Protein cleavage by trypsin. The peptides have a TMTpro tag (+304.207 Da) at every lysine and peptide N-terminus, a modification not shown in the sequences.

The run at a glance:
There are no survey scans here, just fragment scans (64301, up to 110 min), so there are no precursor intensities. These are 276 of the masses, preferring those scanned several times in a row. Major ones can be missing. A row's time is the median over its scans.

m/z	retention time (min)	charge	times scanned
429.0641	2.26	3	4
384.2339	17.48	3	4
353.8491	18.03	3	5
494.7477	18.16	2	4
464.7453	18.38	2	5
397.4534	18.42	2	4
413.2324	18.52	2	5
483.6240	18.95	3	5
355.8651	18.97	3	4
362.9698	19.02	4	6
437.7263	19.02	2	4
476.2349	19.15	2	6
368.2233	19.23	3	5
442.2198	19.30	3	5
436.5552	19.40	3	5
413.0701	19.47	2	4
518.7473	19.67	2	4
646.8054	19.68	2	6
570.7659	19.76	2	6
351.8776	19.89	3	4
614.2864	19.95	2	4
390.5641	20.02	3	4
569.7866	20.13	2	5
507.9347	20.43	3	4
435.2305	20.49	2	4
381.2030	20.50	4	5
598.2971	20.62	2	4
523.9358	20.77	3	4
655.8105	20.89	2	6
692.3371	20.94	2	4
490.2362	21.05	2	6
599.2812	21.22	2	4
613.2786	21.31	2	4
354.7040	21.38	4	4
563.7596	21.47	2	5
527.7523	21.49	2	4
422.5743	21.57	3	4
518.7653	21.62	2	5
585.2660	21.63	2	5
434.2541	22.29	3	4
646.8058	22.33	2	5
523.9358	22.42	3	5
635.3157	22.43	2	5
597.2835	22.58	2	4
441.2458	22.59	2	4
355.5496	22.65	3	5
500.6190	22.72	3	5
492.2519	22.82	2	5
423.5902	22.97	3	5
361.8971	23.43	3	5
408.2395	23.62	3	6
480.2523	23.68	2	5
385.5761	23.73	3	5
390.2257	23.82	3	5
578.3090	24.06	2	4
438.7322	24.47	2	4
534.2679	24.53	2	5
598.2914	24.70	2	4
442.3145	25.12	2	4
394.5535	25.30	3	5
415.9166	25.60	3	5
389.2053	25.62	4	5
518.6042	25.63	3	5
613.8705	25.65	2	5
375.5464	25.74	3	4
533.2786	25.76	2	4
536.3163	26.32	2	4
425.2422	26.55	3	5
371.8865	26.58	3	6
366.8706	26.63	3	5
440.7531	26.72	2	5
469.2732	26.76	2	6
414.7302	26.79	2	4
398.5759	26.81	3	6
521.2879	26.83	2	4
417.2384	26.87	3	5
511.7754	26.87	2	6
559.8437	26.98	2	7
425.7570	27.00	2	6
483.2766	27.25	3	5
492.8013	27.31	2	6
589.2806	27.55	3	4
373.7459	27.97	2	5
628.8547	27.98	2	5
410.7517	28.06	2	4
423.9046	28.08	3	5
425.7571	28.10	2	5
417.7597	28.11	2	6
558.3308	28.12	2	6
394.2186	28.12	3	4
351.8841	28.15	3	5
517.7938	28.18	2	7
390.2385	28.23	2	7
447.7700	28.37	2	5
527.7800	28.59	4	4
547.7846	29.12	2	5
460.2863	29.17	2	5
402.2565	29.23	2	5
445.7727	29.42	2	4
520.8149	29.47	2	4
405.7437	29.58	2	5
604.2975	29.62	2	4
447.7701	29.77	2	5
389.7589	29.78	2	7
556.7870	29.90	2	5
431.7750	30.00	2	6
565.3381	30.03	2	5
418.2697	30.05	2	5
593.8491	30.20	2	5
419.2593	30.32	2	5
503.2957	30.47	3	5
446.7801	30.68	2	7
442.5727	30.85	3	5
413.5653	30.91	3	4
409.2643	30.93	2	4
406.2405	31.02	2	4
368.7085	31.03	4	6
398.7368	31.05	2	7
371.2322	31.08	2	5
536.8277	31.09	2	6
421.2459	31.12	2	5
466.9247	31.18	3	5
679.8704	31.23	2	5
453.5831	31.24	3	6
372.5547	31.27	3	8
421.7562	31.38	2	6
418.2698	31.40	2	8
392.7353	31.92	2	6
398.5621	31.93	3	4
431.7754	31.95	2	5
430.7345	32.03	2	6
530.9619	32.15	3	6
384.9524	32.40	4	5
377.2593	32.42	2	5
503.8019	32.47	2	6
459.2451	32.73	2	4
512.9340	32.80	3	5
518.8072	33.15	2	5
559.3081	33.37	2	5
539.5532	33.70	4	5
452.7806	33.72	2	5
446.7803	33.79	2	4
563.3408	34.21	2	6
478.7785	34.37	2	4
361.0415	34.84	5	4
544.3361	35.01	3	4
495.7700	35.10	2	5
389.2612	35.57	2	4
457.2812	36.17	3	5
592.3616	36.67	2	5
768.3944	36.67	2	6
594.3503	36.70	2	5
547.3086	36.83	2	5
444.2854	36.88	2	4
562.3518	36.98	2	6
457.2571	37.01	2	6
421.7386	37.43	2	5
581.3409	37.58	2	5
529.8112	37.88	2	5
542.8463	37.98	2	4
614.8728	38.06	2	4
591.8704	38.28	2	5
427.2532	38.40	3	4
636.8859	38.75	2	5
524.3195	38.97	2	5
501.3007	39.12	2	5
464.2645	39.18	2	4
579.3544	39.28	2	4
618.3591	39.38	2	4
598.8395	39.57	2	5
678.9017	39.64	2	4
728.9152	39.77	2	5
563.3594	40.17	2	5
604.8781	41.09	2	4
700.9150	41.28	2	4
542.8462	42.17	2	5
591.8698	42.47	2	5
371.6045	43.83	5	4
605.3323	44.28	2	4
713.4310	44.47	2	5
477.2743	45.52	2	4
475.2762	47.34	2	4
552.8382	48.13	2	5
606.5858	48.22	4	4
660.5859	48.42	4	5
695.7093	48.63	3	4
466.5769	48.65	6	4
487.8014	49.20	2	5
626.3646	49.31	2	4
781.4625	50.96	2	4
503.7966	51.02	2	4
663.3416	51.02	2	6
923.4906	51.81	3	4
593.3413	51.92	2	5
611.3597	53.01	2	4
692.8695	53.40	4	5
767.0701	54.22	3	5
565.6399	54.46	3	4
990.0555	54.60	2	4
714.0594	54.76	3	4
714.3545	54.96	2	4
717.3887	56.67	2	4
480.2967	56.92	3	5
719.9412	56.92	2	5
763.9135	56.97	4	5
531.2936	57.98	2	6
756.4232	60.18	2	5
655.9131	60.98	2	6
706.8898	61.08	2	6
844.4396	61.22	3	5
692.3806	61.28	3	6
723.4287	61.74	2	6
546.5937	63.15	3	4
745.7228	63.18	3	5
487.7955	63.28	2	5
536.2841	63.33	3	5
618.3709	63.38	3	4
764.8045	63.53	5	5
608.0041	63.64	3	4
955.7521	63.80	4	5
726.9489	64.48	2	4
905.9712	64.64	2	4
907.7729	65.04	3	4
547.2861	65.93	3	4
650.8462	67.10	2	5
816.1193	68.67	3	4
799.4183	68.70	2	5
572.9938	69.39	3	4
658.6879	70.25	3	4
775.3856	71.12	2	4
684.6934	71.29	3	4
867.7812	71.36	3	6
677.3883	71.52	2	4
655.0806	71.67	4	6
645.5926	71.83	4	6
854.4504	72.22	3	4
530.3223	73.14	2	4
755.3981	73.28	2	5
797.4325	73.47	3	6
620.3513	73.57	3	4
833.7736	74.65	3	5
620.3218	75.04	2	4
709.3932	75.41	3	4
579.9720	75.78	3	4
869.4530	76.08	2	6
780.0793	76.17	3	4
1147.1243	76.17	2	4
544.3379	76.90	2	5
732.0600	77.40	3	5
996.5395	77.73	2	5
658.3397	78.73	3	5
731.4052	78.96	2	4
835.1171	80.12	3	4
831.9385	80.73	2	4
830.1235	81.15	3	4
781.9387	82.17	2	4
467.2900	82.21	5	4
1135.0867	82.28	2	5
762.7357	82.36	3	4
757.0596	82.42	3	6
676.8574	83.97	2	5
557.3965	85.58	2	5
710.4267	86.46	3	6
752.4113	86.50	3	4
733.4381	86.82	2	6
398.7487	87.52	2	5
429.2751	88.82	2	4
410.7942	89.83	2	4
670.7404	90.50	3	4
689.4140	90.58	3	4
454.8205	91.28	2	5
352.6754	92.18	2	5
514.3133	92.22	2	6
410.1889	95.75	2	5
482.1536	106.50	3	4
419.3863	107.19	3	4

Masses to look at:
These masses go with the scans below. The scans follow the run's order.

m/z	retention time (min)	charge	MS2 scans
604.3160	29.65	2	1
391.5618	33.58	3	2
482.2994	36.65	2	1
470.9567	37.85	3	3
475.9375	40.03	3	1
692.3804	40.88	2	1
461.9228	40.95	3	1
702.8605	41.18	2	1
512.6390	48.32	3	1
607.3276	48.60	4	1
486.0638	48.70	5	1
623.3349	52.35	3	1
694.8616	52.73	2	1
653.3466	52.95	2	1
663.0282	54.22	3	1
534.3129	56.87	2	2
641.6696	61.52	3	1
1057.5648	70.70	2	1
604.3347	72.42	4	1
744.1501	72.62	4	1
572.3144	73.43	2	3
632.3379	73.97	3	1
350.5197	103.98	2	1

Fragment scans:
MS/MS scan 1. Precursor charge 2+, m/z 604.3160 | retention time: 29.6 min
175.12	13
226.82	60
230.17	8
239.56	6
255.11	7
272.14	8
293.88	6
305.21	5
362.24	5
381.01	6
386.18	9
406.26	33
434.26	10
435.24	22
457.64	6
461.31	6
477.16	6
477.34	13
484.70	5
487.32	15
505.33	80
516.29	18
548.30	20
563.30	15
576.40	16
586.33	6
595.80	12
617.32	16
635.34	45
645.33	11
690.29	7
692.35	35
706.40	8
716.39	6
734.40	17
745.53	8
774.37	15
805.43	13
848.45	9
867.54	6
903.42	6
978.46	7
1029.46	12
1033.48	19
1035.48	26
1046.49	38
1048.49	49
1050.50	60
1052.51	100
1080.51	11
Fragment annotation: 175.12 -> y(1), 272.14 -> y(2)-NH3, 305.21 -> whole tag, 386.18 -> y(3)-NH3, 406.26 -> a(1), 434.26 -> b(1), 516.29 -> y(4), 563.30 -> b(2), 595.80 -> precursor-NH3++, 645.33 -> y(5), 692.35 -> b(3), 774.37 -> y(6), 805.43 -> b(4)
Top hit: EEEINNR - confident

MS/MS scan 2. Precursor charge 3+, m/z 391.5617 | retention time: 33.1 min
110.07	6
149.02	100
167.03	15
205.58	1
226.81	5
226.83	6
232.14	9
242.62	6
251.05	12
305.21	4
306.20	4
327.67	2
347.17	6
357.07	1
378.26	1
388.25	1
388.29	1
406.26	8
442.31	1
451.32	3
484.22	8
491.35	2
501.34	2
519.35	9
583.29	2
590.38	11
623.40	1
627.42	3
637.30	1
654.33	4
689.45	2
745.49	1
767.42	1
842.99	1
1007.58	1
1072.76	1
Fragment annotation: none
Top hit: none found

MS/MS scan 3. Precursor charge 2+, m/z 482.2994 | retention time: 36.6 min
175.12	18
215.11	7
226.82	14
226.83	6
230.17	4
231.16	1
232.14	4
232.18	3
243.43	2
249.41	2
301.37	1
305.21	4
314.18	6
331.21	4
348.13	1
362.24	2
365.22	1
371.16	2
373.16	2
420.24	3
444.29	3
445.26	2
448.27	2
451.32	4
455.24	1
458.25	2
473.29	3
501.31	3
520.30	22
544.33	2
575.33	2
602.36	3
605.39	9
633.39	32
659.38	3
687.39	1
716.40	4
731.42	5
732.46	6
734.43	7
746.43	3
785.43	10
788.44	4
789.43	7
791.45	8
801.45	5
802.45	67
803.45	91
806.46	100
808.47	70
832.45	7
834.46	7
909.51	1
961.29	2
Fragment annotation: 175.12 -> y(1), 215.11 -> y(2)-NH3, 232.14 -> y(2), 305.21 -> whole tag, 314.18 -> y(3)-NH3, 331.21 -> y(3), 362.24 -> b(1), 444.29 -> y(4), 473.29 -> precursor-H2O++, 501.31 -> y(5), 520.30 -> b(3), 602.36 -> y(6), 605.39 -> a(4), 633.39 -> b(4), 732.46 -> b(5)
Top hit: GTGIVGR - fairly confident

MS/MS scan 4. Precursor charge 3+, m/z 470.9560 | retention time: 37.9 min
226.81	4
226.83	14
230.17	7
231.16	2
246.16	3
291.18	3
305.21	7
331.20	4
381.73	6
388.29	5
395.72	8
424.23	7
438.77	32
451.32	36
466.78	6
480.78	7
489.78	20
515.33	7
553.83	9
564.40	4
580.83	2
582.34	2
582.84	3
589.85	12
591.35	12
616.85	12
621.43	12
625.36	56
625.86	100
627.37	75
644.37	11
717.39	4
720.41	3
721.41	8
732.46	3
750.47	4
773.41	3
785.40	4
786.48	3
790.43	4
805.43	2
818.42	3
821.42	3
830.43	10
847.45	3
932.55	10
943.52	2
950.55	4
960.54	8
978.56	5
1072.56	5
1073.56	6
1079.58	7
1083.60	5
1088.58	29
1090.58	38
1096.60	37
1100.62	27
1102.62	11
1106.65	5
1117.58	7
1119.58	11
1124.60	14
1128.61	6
Fragment annotation: 231.16 -> b(1)++, 305.21 -> whole tag, 331.20 -> b(3)++, 395.72 -> b(4)++, 424.23 -> b(5)++, 451.32 -> y(1), 480.78 -> b(6)++, 515.33 -> b(2)-NH3, 564.40 -> y(2), 621.43 -> y(3), 644.37 -> b(3)-NH3, 732.46 -> y(4)-H2O, 750.47 -> y(4), 773.41 -> b(4)-NH3, 790.43 -> b(4), 830.43 -> b(5)-NH3, 847.45 -> b(5), 932.55 -> a(6), 943.52 -> b(6)-NH3, 950.55 -> y(6), 960.54 -> b(6)
Top hit: RAEEGLK - confident

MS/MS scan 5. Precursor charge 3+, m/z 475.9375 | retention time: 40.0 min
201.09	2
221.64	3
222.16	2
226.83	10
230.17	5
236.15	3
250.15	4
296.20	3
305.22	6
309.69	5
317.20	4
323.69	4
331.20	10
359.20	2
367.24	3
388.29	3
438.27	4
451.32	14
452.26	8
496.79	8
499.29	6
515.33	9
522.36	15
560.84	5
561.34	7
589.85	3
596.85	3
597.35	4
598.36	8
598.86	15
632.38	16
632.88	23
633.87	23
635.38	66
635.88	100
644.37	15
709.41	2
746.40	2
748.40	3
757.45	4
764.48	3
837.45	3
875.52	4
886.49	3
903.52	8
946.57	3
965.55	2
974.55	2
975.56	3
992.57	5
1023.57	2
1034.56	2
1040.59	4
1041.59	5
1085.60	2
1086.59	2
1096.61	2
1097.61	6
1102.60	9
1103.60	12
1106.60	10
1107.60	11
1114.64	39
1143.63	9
Fragment annotation: 221.64 -> b(1)++, 250.15 -> b(2)++, 305.22 -> whole tag, 323.69 -> b(3)++, 359.20 -> b(4)++, 451.32 -> y(1), 499.29 -> b(2), 709.41 -> y(3)
Top hit: HGFAEEK - fairly confident

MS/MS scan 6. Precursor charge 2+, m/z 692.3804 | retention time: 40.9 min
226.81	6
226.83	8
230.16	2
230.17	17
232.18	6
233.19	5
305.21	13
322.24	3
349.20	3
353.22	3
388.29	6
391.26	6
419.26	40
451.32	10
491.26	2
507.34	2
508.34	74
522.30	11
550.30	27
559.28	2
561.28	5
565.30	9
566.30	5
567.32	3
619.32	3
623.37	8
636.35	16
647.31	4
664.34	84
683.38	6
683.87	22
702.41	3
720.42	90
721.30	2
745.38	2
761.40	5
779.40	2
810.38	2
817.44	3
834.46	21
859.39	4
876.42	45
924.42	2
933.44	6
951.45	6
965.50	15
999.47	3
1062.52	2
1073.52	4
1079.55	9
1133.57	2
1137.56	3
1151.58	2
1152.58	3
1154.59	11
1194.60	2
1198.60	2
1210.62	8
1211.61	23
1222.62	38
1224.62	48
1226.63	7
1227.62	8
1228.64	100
Fragment annotation: 305.21 -> whole tag, 391.26 -> a(1), 419.26 -> b(1), 451.32 -> y(1), 508.34 -> y(2), 522.30 -> a(2), 550.30 -> b(2), 623.37 -> y(3), 636.35 -> a(3), 647.31 -> b(3)-NH3, 664.34 -> b(3), 683.38 -> precursor-H2O++, 683.87 -> precursor-NH3++, 702.41 -> y(4)-H2O, 720.42 -> y(4), 761.40 -> b(4), 817.44 -> y(5)-NH3, 834.46 -> y(5), 859.39 -> b(5)-NH3, 876.42 -> b(5), 933.44 -> b(6), 965.50 -> y(6)
Top hit: NMNPDGK - confident

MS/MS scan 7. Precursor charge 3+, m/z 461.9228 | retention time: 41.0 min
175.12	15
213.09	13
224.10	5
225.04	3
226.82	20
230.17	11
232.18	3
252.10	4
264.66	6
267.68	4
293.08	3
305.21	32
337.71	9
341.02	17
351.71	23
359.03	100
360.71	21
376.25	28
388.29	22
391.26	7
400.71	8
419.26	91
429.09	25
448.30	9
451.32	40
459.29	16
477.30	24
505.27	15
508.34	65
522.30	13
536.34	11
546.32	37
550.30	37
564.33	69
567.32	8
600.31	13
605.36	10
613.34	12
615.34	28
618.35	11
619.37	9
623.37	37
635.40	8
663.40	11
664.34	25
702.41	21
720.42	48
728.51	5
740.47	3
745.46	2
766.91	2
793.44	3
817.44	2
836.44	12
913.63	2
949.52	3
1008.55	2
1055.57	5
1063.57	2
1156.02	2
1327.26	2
The same neutral mass as scan 6, in a different charge state and at about the same time. The peaks in common include that scan's b(1), b(2), b(3), y(1), y(2), y(3) and y(4).
Fragment annotation: 213.09 -> int(PD), 305.21 -> whole tag, 351.71 -> y(4)-H2O++, 360.71 -> y(4)++, 391.26 -> a(1), 419.26 -> b(1), 451.32 -> y(1), 508.34 -> y(2), 522.30 -> a(2), 550.30 -> b(2), 605.36 -> y(3)-H2O, 623.37 -> y(3), 664.34 -> b(3), 702.41 -> y(4)-H2O, 720.42 -> y(4), 817.44 -> y(5)-NH3
Top hit: NMNPDGK - confident

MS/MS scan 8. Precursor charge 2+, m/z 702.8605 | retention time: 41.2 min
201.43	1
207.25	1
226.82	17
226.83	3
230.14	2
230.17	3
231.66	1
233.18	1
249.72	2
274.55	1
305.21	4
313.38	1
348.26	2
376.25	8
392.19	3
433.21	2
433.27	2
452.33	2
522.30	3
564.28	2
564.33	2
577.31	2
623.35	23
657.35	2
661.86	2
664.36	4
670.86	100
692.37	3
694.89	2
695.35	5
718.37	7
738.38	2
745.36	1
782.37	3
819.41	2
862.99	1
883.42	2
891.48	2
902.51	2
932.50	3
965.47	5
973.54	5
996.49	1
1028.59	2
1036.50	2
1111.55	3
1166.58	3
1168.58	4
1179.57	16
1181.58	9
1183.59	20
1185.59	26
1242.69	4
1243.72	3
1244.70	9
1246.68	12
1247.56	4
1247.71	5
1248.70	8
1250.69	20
Fragment annotation: 305.21 -> whole tag, 348.26 -> a(1), 376.25 -> b(1), 392.19 -> y(3)-NH3, 522.30 -> y(4), 623.35 -> y(5), 670.86 -> precursor-CH4SO++, 718.37 -> b(5)-CH4SO, 738.38 -> y(6), 782.37 -> b(5), 819.41 -> b(6)-CH4SO, 883.42 -> b(6), 932.50 -> b(7)-CH4SO, 965.47 -> y(9)-CH4SO, 996.49 -> b(7)
Top hit: ASGM[Oxidation]DTLYAR - fairly confident

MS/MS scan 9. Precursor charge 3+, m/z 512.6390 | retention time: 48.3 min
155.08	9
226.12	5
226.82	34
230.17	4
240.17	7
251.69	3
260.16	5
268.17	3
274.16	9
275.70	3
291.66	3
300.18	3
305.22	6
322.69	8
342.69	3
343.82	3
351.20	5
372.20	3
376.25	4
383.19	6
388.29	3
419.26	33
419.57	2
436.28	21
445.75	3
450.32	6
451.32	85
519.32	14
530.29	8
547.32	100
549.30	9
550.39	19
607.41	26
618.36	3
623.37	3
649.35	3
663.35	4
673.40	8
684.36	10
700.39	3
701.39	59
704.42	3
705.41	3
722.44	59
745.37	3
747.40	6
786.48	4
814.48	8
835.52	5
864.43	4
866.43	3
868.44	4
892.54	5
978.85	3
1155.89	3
Fragment annotation: 155.08 -> int(PG), 226.12 -> int(QP), 268.17 -> int(PGI), 275.70 -> y(2)++, 305.22 -> whole tag, 383.19 -> int(PGIN[Deamidated]), 419.26 -> b(1), 451.32 -> y(1), 519.32 -> a(2), 530.29 -> b(2)-NH3, 547.32 -> b(2), 550.39 -> y(2), 607.41 -> y(3), 673.40 -> a(4), 684.36 -> b(4)-NH3, 701.39 -> b(4), 704.42 -> y(4)-H2O, 705.41 -> y(4)-NH3, 722.44 -> y(4), 786.48 -> a(5), 814.48 -> b(5), 835.52 -> y(5), 892.54 -> y(6)
Top hit: NQPGIN[Deamidated]GVK - confident

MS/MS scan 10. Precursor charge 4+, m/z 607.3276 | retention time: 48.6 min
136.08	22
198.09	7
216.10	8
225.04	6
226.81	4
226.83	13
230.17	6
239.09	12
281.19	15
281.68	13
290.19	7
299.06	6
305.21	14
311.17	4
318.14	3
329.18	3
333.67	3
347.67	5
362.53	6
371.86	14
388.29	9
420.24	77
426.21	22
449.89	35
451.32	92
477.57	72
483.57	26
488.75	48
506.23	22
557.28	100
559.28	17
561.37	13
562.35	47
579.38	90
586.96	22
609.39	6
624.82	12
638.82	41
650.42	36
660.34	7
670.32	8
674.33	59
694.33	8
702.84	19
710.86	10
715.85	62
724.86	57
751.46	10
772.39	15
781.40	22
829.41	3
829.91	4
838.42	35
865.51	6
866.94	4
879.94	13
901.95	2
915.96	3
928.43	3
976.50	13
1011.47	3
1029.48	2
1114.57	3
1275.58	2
Fragment annotation: 136.08 -> immonium Y, 198.09 -> int(NT-H2O), 216.10 -> int(NT), 281.68 -> y(2)-NH3++, 290.19 -> y(2)++, 305.21 -> whole tag, 311.17 -> int(TLN-H2O), 329.18 -> int(TLN), 371.86 -> b(7)+++, 420.24 -> b(1), 426.21 -> b(8)+++, 449.89 -> b(9)+++, 451.32 -> y(1), 483.57 -> b(10)+++, 488.75 -> b(6)++, 557.28 -> b(7)++, 559.28 -> b(12)+++, 561.37 -> y(2)-H2O, 562.35 -> y(2)-NH3, 579.38 -> y(2), 638.82 -> b(8)++, 650.42 -> y(3), 674.33 -> b(9)++, 715.85 -> b(10)-H2O++, 724.86 -> b(10)++, 751.46 -> y(4), 772.39 -> b(11)-H2O++, 781.40 -> b(11)++, 829.41 -> b(12)-H2O++, 829.91 -> b(12)-NH3++, 838.42 -> b(12)++, 865.51 -> y(5), 879.94 -> b(13)-H2O++, 976.50 -> b(6)
Top hit: DLRDGDHYATLNTAQK - confident

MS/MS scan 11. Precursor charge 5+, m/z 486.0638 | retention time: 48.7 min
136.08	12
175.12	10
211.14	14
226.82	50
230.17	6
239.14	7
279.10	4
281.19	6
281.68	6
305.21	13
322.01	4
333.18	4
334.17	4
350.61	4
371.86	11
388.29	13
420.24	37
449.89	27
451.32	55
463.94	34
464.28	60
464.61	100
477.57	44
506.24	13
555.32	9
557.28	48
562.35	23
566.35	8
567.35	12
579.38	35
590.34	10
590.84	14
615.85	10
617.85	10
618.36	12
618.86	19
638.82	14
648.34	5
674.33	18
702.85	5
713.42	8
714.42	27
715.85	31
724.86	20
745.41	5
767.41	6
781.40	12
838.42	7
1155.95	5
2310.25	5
Same neutral mass as scan 10, in a different charge state and at about the same time. The peaks in common include that scan's b(8)++, b(9)++, b(9)+++, b(10)++, b(11)++, b(12)++, y(1) and y(2).
Fragment annotation: 136.08 -> immonium Y, 281.68 -> y(2)-NH3++, 305.21 -> whole tag, 371.86 -> b(7)+++, 420.24 -> b(1), 449.89 -> b(9)+++, 451.32 -> y(1), 557.28 -> b(7)++, 562.35 -> y(2)-NH3, 579.38 -> y(2), 638.82 -> b(8)++, 674.33 -> b(9)++, 715.85 -> b(10)-H2O++, 724.86 -> b(10)++, 781.40 -> b(11)++, 838.42 -> b(12)++
Top hit: DLRDGDHYATLNTAQK - confident

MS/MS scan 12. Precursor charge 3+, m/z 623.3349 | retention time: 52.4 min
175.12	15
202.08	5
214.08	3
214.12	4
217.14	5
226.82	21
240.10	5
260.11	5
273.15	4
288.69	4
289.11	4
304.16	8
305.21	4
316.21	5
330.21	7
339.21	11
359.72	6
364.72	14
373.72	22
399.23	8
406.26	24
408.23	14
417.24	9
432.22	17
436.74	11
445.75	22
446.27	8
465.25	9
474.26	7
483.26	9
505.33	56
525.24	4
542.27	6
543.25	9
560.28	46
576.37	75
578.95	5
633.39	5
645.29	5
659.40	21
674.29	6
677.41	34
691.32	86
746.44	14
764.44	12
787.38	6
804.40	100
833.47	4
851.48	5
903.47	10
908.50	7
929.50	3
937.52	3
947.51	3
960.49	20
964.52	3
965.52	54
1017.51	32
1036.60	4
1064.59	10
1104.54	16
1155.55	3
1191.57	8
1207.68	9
Fragment annotation: 175.12 -> y(1), 202.08 -> int(SGG), 214.12 -> int(GGV), 260.11 -> int(MQ), 289.11 -> int(SSGG), 304.16 -> y(2), 305.21 -> whole tag, 406.26 -> b(1), 432.22 -> y(3), 505.33 -> b(2), 542.27 -> y(4)-H2O, 543.25 -> y(4)-NH3, 560.28 -> y(4), 576.37 -> b(3), 659.40 -> b(4)-H2O, 674.29 -> y(5)-NH3, 677.41 -> b(4), 691.32 -> y(5), 746.44 -> b(5)-H2O, 764.44 -> b(5), 787.38 -> y(6)-NH3, 804.40 -> y(6), 833.47 -> b(6)-H2O, 851.48 -> b(6), 903.47 -> y(7), 908.50 -> b(7), 937.52 -> a(8), 947.51 -> b(8)-H2O, 960.49 -> y(8), 965.52 -> b(8), 1017.51 -> y(9), 1036.60 -> a(9), 1064.59 -> b(9), 1104.54 -> y(10), 1191.57 -> y(11)
Top hit: TVATSSGGVLMQQER - confident

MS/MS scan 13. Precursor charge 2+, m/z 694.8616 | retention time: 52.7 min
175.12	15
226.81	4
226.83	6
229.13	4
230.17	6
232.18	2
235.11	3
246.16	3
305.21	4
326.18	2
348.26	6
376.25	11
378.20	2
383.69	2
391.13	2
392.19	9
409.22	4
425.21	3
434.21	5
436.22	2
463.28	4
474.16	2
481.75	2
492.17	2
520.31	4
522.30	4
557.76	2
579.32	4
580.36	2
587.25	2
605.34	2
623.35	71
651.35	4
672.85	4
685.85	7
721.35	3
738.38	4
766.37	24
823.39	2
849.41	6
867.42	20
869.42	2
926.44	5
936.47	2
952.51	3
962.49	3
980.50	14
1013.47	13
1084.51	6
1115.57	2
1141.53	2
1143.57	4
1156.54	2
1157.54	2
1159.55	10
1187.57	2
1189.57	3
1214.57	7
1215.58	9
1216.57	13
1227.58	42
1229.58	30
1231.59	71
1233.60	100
Against scan 8, the neutral mass is about 16.00 Da lighter. The peaks in common include scan 8's b(1), y(4), y(5) and y(6). Shifted by that mass: that scan's b(5) to 766.37, b(6) to 867.42, b(7) to 980.50.
Fragment annotation: 175.12 -> y(1), 229.13 -> y(2)-NH3, 246.16 -> y(2), 305.21 -> whole tag, 348.26 -> a(1), 376.25 -> b(1), 378.20 -> int(TLY), 391.13 -> int(SGMD), 392.19 -> y(3)-NH3, 409.22 -> y(3), 463.28 -> b(2), 520.31 -> b(3), 522.30 -> y(4), 605.34 -> y(5)-H2O, 623.35 -> y(5), 651.35 -> b(4), 685.85 -> precursor-H2O++, 721.35 -> y(6)-NH3, 738.38 -> y(6), 766.37 -> b(5), 849.41 -> b(6)-H2O, 867.42 -> b(6), 869.42 -> y(7), 926.44 -> y(8), 952.51 -> a(7), 962.49 -> b(7)-H2O, 980.50 -> b(7), 1013.47 -> y(9), 1115.57 -> a(8), 1143.57 -> b(8)
Top hit: ASGMDTLYAR - confident

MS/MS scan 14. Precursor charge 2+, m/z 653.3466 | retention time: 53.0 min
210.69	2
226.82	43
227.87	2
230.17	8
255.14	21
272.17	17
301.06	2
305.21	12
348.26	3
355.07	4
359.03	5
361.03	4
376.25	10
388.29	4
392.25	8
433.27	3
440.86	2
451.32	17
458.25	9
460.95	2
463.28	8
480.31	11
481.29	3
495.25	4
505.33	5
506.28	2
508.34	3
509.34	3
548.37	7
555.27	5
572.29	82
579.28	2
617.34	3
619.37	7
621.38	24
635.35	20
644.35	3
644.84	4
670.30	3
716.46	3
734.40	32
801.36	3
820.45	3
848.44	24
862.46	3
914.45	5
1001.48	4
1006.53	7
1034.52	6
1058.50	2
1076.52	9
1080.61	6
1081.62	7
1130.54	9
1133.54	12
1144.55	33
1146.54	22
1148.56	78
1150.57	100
Fragment annotation: 255.14 -> y(2)-NH3, 272.17 -> y(2), 305.21 -> whole tag, 392.25 -> b(1), 458.25 -> y(3), 505.33 -> b(2), 555.27 -> y(4)-NH3, 572.29 -> y(4), 619.37 -> b(3), 670.30 -> y(5)-NH3, 734.40 -> b(4), 801.36 -> y(6), 820.45 -> a(5), 848.44 -> b(5), 914.45 -> y(7), 1006.53 -> a(6), 1034.52 -> b(6)
Top hit: SINDNWPR - confident

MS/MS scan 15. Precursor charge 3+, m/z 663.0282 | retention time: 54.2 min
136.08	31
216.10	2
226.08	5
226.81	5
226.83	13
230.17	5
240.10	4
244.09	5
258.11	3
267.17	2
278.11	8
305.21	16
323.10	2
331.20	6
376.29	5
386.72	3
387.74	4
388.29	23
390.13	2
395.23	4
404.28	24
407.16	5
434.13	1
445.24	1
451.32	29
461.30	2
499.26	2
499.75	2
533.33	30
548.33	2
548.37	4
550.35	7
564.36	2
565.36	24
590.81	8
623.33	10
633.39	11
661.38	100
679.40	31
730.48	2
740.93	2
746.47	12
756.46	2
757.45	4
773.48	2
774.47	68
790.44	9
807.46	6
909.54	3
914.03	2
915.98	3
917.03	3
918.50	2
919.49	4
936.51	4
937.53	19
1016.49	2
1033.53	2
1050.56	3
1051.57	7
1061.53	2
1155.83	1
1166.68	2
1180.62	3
Fragment annotation: 136.08 -> immonium Y, 216.10 -> int(NE-CO), 226.08 -> int(NE-H2O), 240.10 -> int(EQ-H2O), 244.09 -> int(NE), 258.11 -> int(EQ), 278.11 -> int(YN), 305.21 -> whole tag, 376.29 -> a(1), 404.28 -> b(1), 407.16 -> int(YNE), 451.32 -> y(1), 533.33 -> b(2), 565.36 -> y(2), 633.39 -> a(3), 661.38 -> b(3), 679.40 -> y(3), 746.47 -> a(4), 756.46 -> b(4)-H2O, 757.45 -> b(4)-NH3, 774.47 -> b(4), 790.44 -> y(4)-NH3, 807.46 -> y(4), 909.54 -> a(5), 918.50 -> y(5)-H2O, 919.49 -> y(5)-NH3, 936.51 -> y(5), 937.53 -> b(5), 1033.53 -> y(6)-NH3, 1050.56 -> y(6), 1051.57 -> b(6), 1180.62 -> b(7)
Top hit: VEQIYNEQNNK - confident

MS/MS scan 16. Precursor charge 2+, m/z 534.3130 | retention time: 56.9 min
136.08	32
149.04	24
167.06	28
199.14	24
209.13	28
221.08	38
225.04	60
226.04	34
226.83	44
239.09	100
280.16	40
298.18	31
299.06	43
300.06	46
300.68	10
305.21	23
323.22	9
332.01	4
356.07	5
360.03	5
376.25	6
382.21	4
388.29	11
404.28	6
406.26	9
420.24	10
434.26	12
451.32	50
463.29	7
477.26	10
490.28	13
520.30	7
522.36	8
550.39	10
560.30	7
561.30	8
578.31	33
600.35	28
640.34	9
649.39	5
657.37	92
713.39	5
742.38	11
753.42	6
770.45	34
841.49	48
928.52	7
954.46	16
Fragment annotation: none
Top hit: no peptide assigned

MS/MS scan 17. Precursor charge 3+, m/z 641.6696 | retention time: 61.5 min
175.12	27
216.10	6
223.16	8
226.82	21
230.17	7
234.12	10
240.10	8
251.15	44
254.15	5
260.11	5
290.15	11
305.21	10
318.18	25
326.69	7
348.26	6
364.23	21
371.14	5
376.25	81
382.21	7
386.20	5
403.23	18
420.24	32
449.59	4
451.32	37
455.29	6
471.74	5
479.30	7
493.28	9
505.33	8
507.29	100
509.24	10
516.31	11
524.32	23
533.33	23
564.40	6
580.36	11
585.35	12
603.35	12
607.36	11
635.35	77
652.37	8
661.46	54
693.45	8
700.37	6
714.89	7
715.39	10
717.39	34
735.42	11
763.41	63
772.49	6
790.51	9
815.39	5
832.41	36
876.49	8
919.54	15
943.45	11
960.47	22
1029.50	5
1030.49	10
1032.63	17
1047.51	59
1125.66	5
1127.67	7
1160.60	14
Fragment annotation: 175.12 -> y(1), 216.10 -> int(SQ), 260.11 -> int(MQ), 290.15 -> y(2), 305.21 -> whole tag, 348.26 -> a(1), 376.25 -> b(1), 386.20 -> y(3)-NH3, 403.23 -> y(3), 471.74 -> y(8)-H2O++, 479.30 -> a(2), 507.29 -> b(2), 516.31 -> y(4), 603.35 -> y(5), 607.36 -> a(3), 635.35 -> b(3), 700.37 -> y(6)-NH3, 717.39 -> y(6), 735.42 -> a(4), 763.41 -> b(4), 815.39 -> y(7)-NH3, 832.41 -> y(7), 876.49 -> b(5), 943.45 -> y(8)-NH3, 960.47 -> y(8), 1029.50 -> y(9)-H2O, 1030.49 -> y(9)-NH3, 1047.51 -> y(9), 1160.60 -> y(10)
Top hit: AMQQLSQDNSIIDR - confident

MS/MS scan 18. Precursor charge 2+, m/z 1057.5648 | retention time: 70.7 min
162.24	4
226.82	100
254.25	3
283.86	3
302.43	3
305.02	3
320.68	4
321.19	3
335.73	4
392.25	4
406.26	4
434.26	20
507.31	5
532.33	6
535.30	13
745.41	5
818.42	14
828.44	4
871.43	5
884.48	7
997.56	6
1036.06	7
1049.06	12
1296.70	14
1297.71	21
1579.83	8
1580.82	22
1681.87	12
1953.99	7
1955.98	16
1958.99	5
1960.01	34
Fragment annotation: 406.26 -> a(1), 434.26 -> b(1), 507.31 -> a(2), 532.33 -> y(4), 535.30 -> b(2), 818.42 -> b(5), 884.48 -> y(7), 997.56 -> y(8), 1049.06 -> precursor-NH3++, 1296.70 -> y(11), 1297.71 -> y(11) isotope, 1579.83 -> y(14)
Top hit: ETPADAEVISHQLMLR - fairly confident

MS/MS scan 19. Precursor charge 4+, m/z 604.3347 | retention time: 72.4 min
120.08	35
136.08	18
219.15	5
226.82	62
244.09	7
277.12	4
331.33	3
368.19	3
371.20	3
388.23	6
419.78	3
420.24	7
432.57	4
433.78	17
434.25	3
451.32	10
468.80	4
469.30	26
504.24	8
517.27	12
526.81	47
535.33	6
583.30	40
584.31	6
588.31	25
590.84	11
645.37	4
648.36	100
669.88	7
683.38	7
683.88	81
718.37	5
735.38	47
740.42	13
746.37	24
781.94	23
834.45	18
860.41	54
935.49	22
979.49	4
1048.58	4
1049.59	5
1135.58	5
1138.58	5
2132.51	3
Fragment annotation: 120.08 -> immonium F, 244.09 -> int(DQ), 368.19 -> y(6)++, 371.20 -> y(3)-NH3, 388.23 -> y(3), 433.78 -> b(2)++, 434.25 -> b(1), 469.30 -> b(3)++, 517.27 -> y(4), 526.81 -> b(4)++, 588.31 -> y(5), 590.84 -> b(5)++, 648.36 -> b(6)++, 683.88 -> b(7)++, 735.38 -> y(6), 740.42 -> b(8)++, 781.94 -> b(9)-H2O++, 834.45 -> y(7), 935.49 -> y(8), 1048.58 -> y(9), 1049.59 -> y(9) isotope
Top hit: EKADQDAITVFAENVR - confident

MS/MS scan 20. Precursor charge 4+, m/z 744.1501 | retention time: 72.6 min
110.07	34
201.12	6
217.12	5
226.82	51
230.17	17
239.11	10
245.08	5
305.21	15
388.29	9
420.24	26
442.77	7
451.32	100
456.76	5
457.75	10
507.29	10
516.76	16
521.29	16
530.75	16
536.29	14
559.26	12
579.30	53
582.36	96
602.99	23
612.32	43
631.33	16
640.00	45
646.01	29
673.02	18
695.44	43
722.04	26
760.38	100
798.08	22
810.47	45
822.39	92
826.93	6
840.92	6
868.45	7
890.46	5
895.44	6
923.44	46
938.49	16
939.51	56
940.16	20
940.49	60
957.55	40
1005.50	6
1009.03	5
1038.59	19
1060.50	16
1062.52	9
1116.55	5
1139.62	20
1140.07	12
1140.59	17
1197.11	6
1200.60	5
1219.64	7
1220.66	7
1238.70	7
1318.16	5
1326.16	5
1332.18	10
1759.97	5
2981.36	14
Fragment annotation: 110.07 -> immonium H, 201.12 -> int(VT), 239.11 -> int(TH), 245.08 -> int(ED), 305.21 -> whole tag, 420.24 -> b(1), 451.32 -> y(1), 521.29 -> b(2), 530.75 -> b(6)++, 536.29 -> b(9)+++, 559.26 -> b(7)++, 579.30 -> b(10)+++, 582.36 -> y(2), 612.32 -> b(11)+++, 646.01 -> b(12)+++, 695.44 -> y(3), 722.04 -> b(14)+++, 760.38 -> b(15)+++, 798.08 -> b(16)+++, 810.47 -> y(4), 822.39 -> b(4), 868.45 -> b(10)++, 895.44 -> a(5), 923.44 -> b(5), 939.51 -> y(5), 957.55 -> y(12)++, 1009.03 -> b(13)-H2O++, 1038.59 -> y(6), 1060.50 -> b(6), 1139.62 -> y(7), 1140.07 -> b(15)++, 1238.70 -> y(8)
Top hit: DTWDTHGGKEVTVEDLMK - confident

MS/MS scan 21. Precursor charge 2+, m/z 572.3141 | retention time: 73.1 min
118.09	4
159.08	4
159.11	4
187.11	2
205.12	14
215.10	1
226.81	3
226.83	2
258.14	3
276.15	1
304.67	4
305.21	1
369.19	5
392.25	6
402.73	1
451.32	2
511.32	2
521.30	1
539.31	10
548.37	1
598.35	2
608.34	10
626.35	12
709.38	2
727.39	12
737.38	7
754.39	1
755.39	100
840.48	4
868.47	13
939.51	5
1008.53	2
Fragment annotation: 118.09 -> y(1), 159.08 -> int(AS), 187.11 -> y(2)-H2O, 205.12 -> y(2), 258.14 -> y(3)-H2O, 276.15 -> y(3), 305.21 -> whole tag, 392.25 -> b(1), 511.32 -> a(2), 521.30 -> b(2)-H2O, 539.31 -> b(2), 598.35 -> a(3), 608.34 -> b(3)-H2O, 626.35 -> b(3), 727.39 -> a(4), 737.38 -> b(4)-H2O, 755.39 -> b(4), 840.48 -> a(5), 868.47 -> b(5), 939.51 -> b(6), 1008.53 -> b(7)-H2O
Top hit: SFSEIASV - confident

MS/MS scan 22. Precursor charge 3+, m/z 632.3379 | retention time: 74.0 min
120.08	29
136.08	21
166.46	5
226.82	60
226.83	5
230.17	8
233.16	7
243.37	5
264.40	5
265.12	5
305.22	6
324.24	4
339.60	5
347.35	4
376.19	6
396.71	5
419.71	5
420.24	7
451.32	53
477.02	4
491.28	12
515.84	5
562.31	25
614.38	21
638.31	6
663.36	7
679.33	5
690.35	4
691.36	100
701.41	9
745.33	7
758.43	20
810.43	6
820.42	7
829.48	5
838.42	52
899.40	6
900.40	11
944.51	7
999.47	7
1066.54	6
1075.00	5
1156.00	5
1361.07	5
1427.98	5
Fragment annotation: 120.08 -> immonium F, 136.08 -> immonium Y, 305.22 -> whole tag, 376.19 -> int(FLD), 420.24 -> b(1), 451.32 -> y(1), 491.28 -> b(2), 562.31 -> b(3), 614.38 -> y(2), 663.36 -> a(4), 691.36 -> b(4), 701.41 -> y(3), 758.43 -> y(4), 810.43 -> a(5), 820.42 -> b(5)-H2O, 829.48 -> y(5), 838.42 -> b(5), 944.51 -> y(6), 1066.54 -> b(7)
Top hit: DAAEFLDAGSYK - confident

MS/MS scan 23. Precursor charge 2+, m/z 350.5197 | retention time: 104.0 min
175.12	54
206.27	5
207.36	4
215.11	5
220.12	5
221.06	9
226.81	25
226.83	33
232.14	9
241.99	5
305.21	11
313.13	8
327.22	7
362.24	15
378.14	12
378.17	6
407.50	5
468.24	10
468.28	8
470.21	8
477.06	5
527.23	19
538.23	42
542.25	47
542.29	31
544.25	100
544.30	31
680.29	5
Fragment annotation: none
Top hit: no peptide assigned

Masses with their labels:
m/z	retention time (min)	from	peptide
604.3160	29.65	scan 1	EEEINNR
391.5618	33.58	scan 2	unknown
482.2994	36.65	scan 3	GTGIVGR
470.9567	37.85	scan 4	RAEEGLK
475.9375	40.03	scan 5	HGFAEEK
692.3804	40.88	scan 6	NMNPDGK
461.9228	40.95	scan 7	NMNPDGK
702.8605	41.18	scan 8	ASGM[Oxidation]DTLYAR
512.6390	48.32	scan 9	NQPGIN[Deamidated]GVK
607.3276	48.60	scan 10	DLRDGDHYATLNTAQK
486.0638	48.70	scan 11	DLRDGDHYATLNTAQK
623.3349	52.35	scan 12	TVATSSGGVLMQQER
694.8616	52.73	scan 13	ASGMDTLYAR
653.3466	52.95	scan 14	SINDNWPR
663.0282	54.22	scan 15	VEQIYNEQNNK
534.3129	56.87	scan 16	unknown
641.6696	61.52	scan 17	AMQQLSQDNSIIDR
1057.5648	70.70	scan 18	ETPADAEVISHQLMLR
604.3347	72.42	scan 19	EKADQDAITVFAENVR
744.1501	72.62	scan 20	DTWDTHGGKEVTVEDLMK
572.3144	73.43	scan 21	SFSEIASV
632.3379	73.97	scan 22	DAAEFLDAGSYK
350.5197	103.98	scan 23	unknown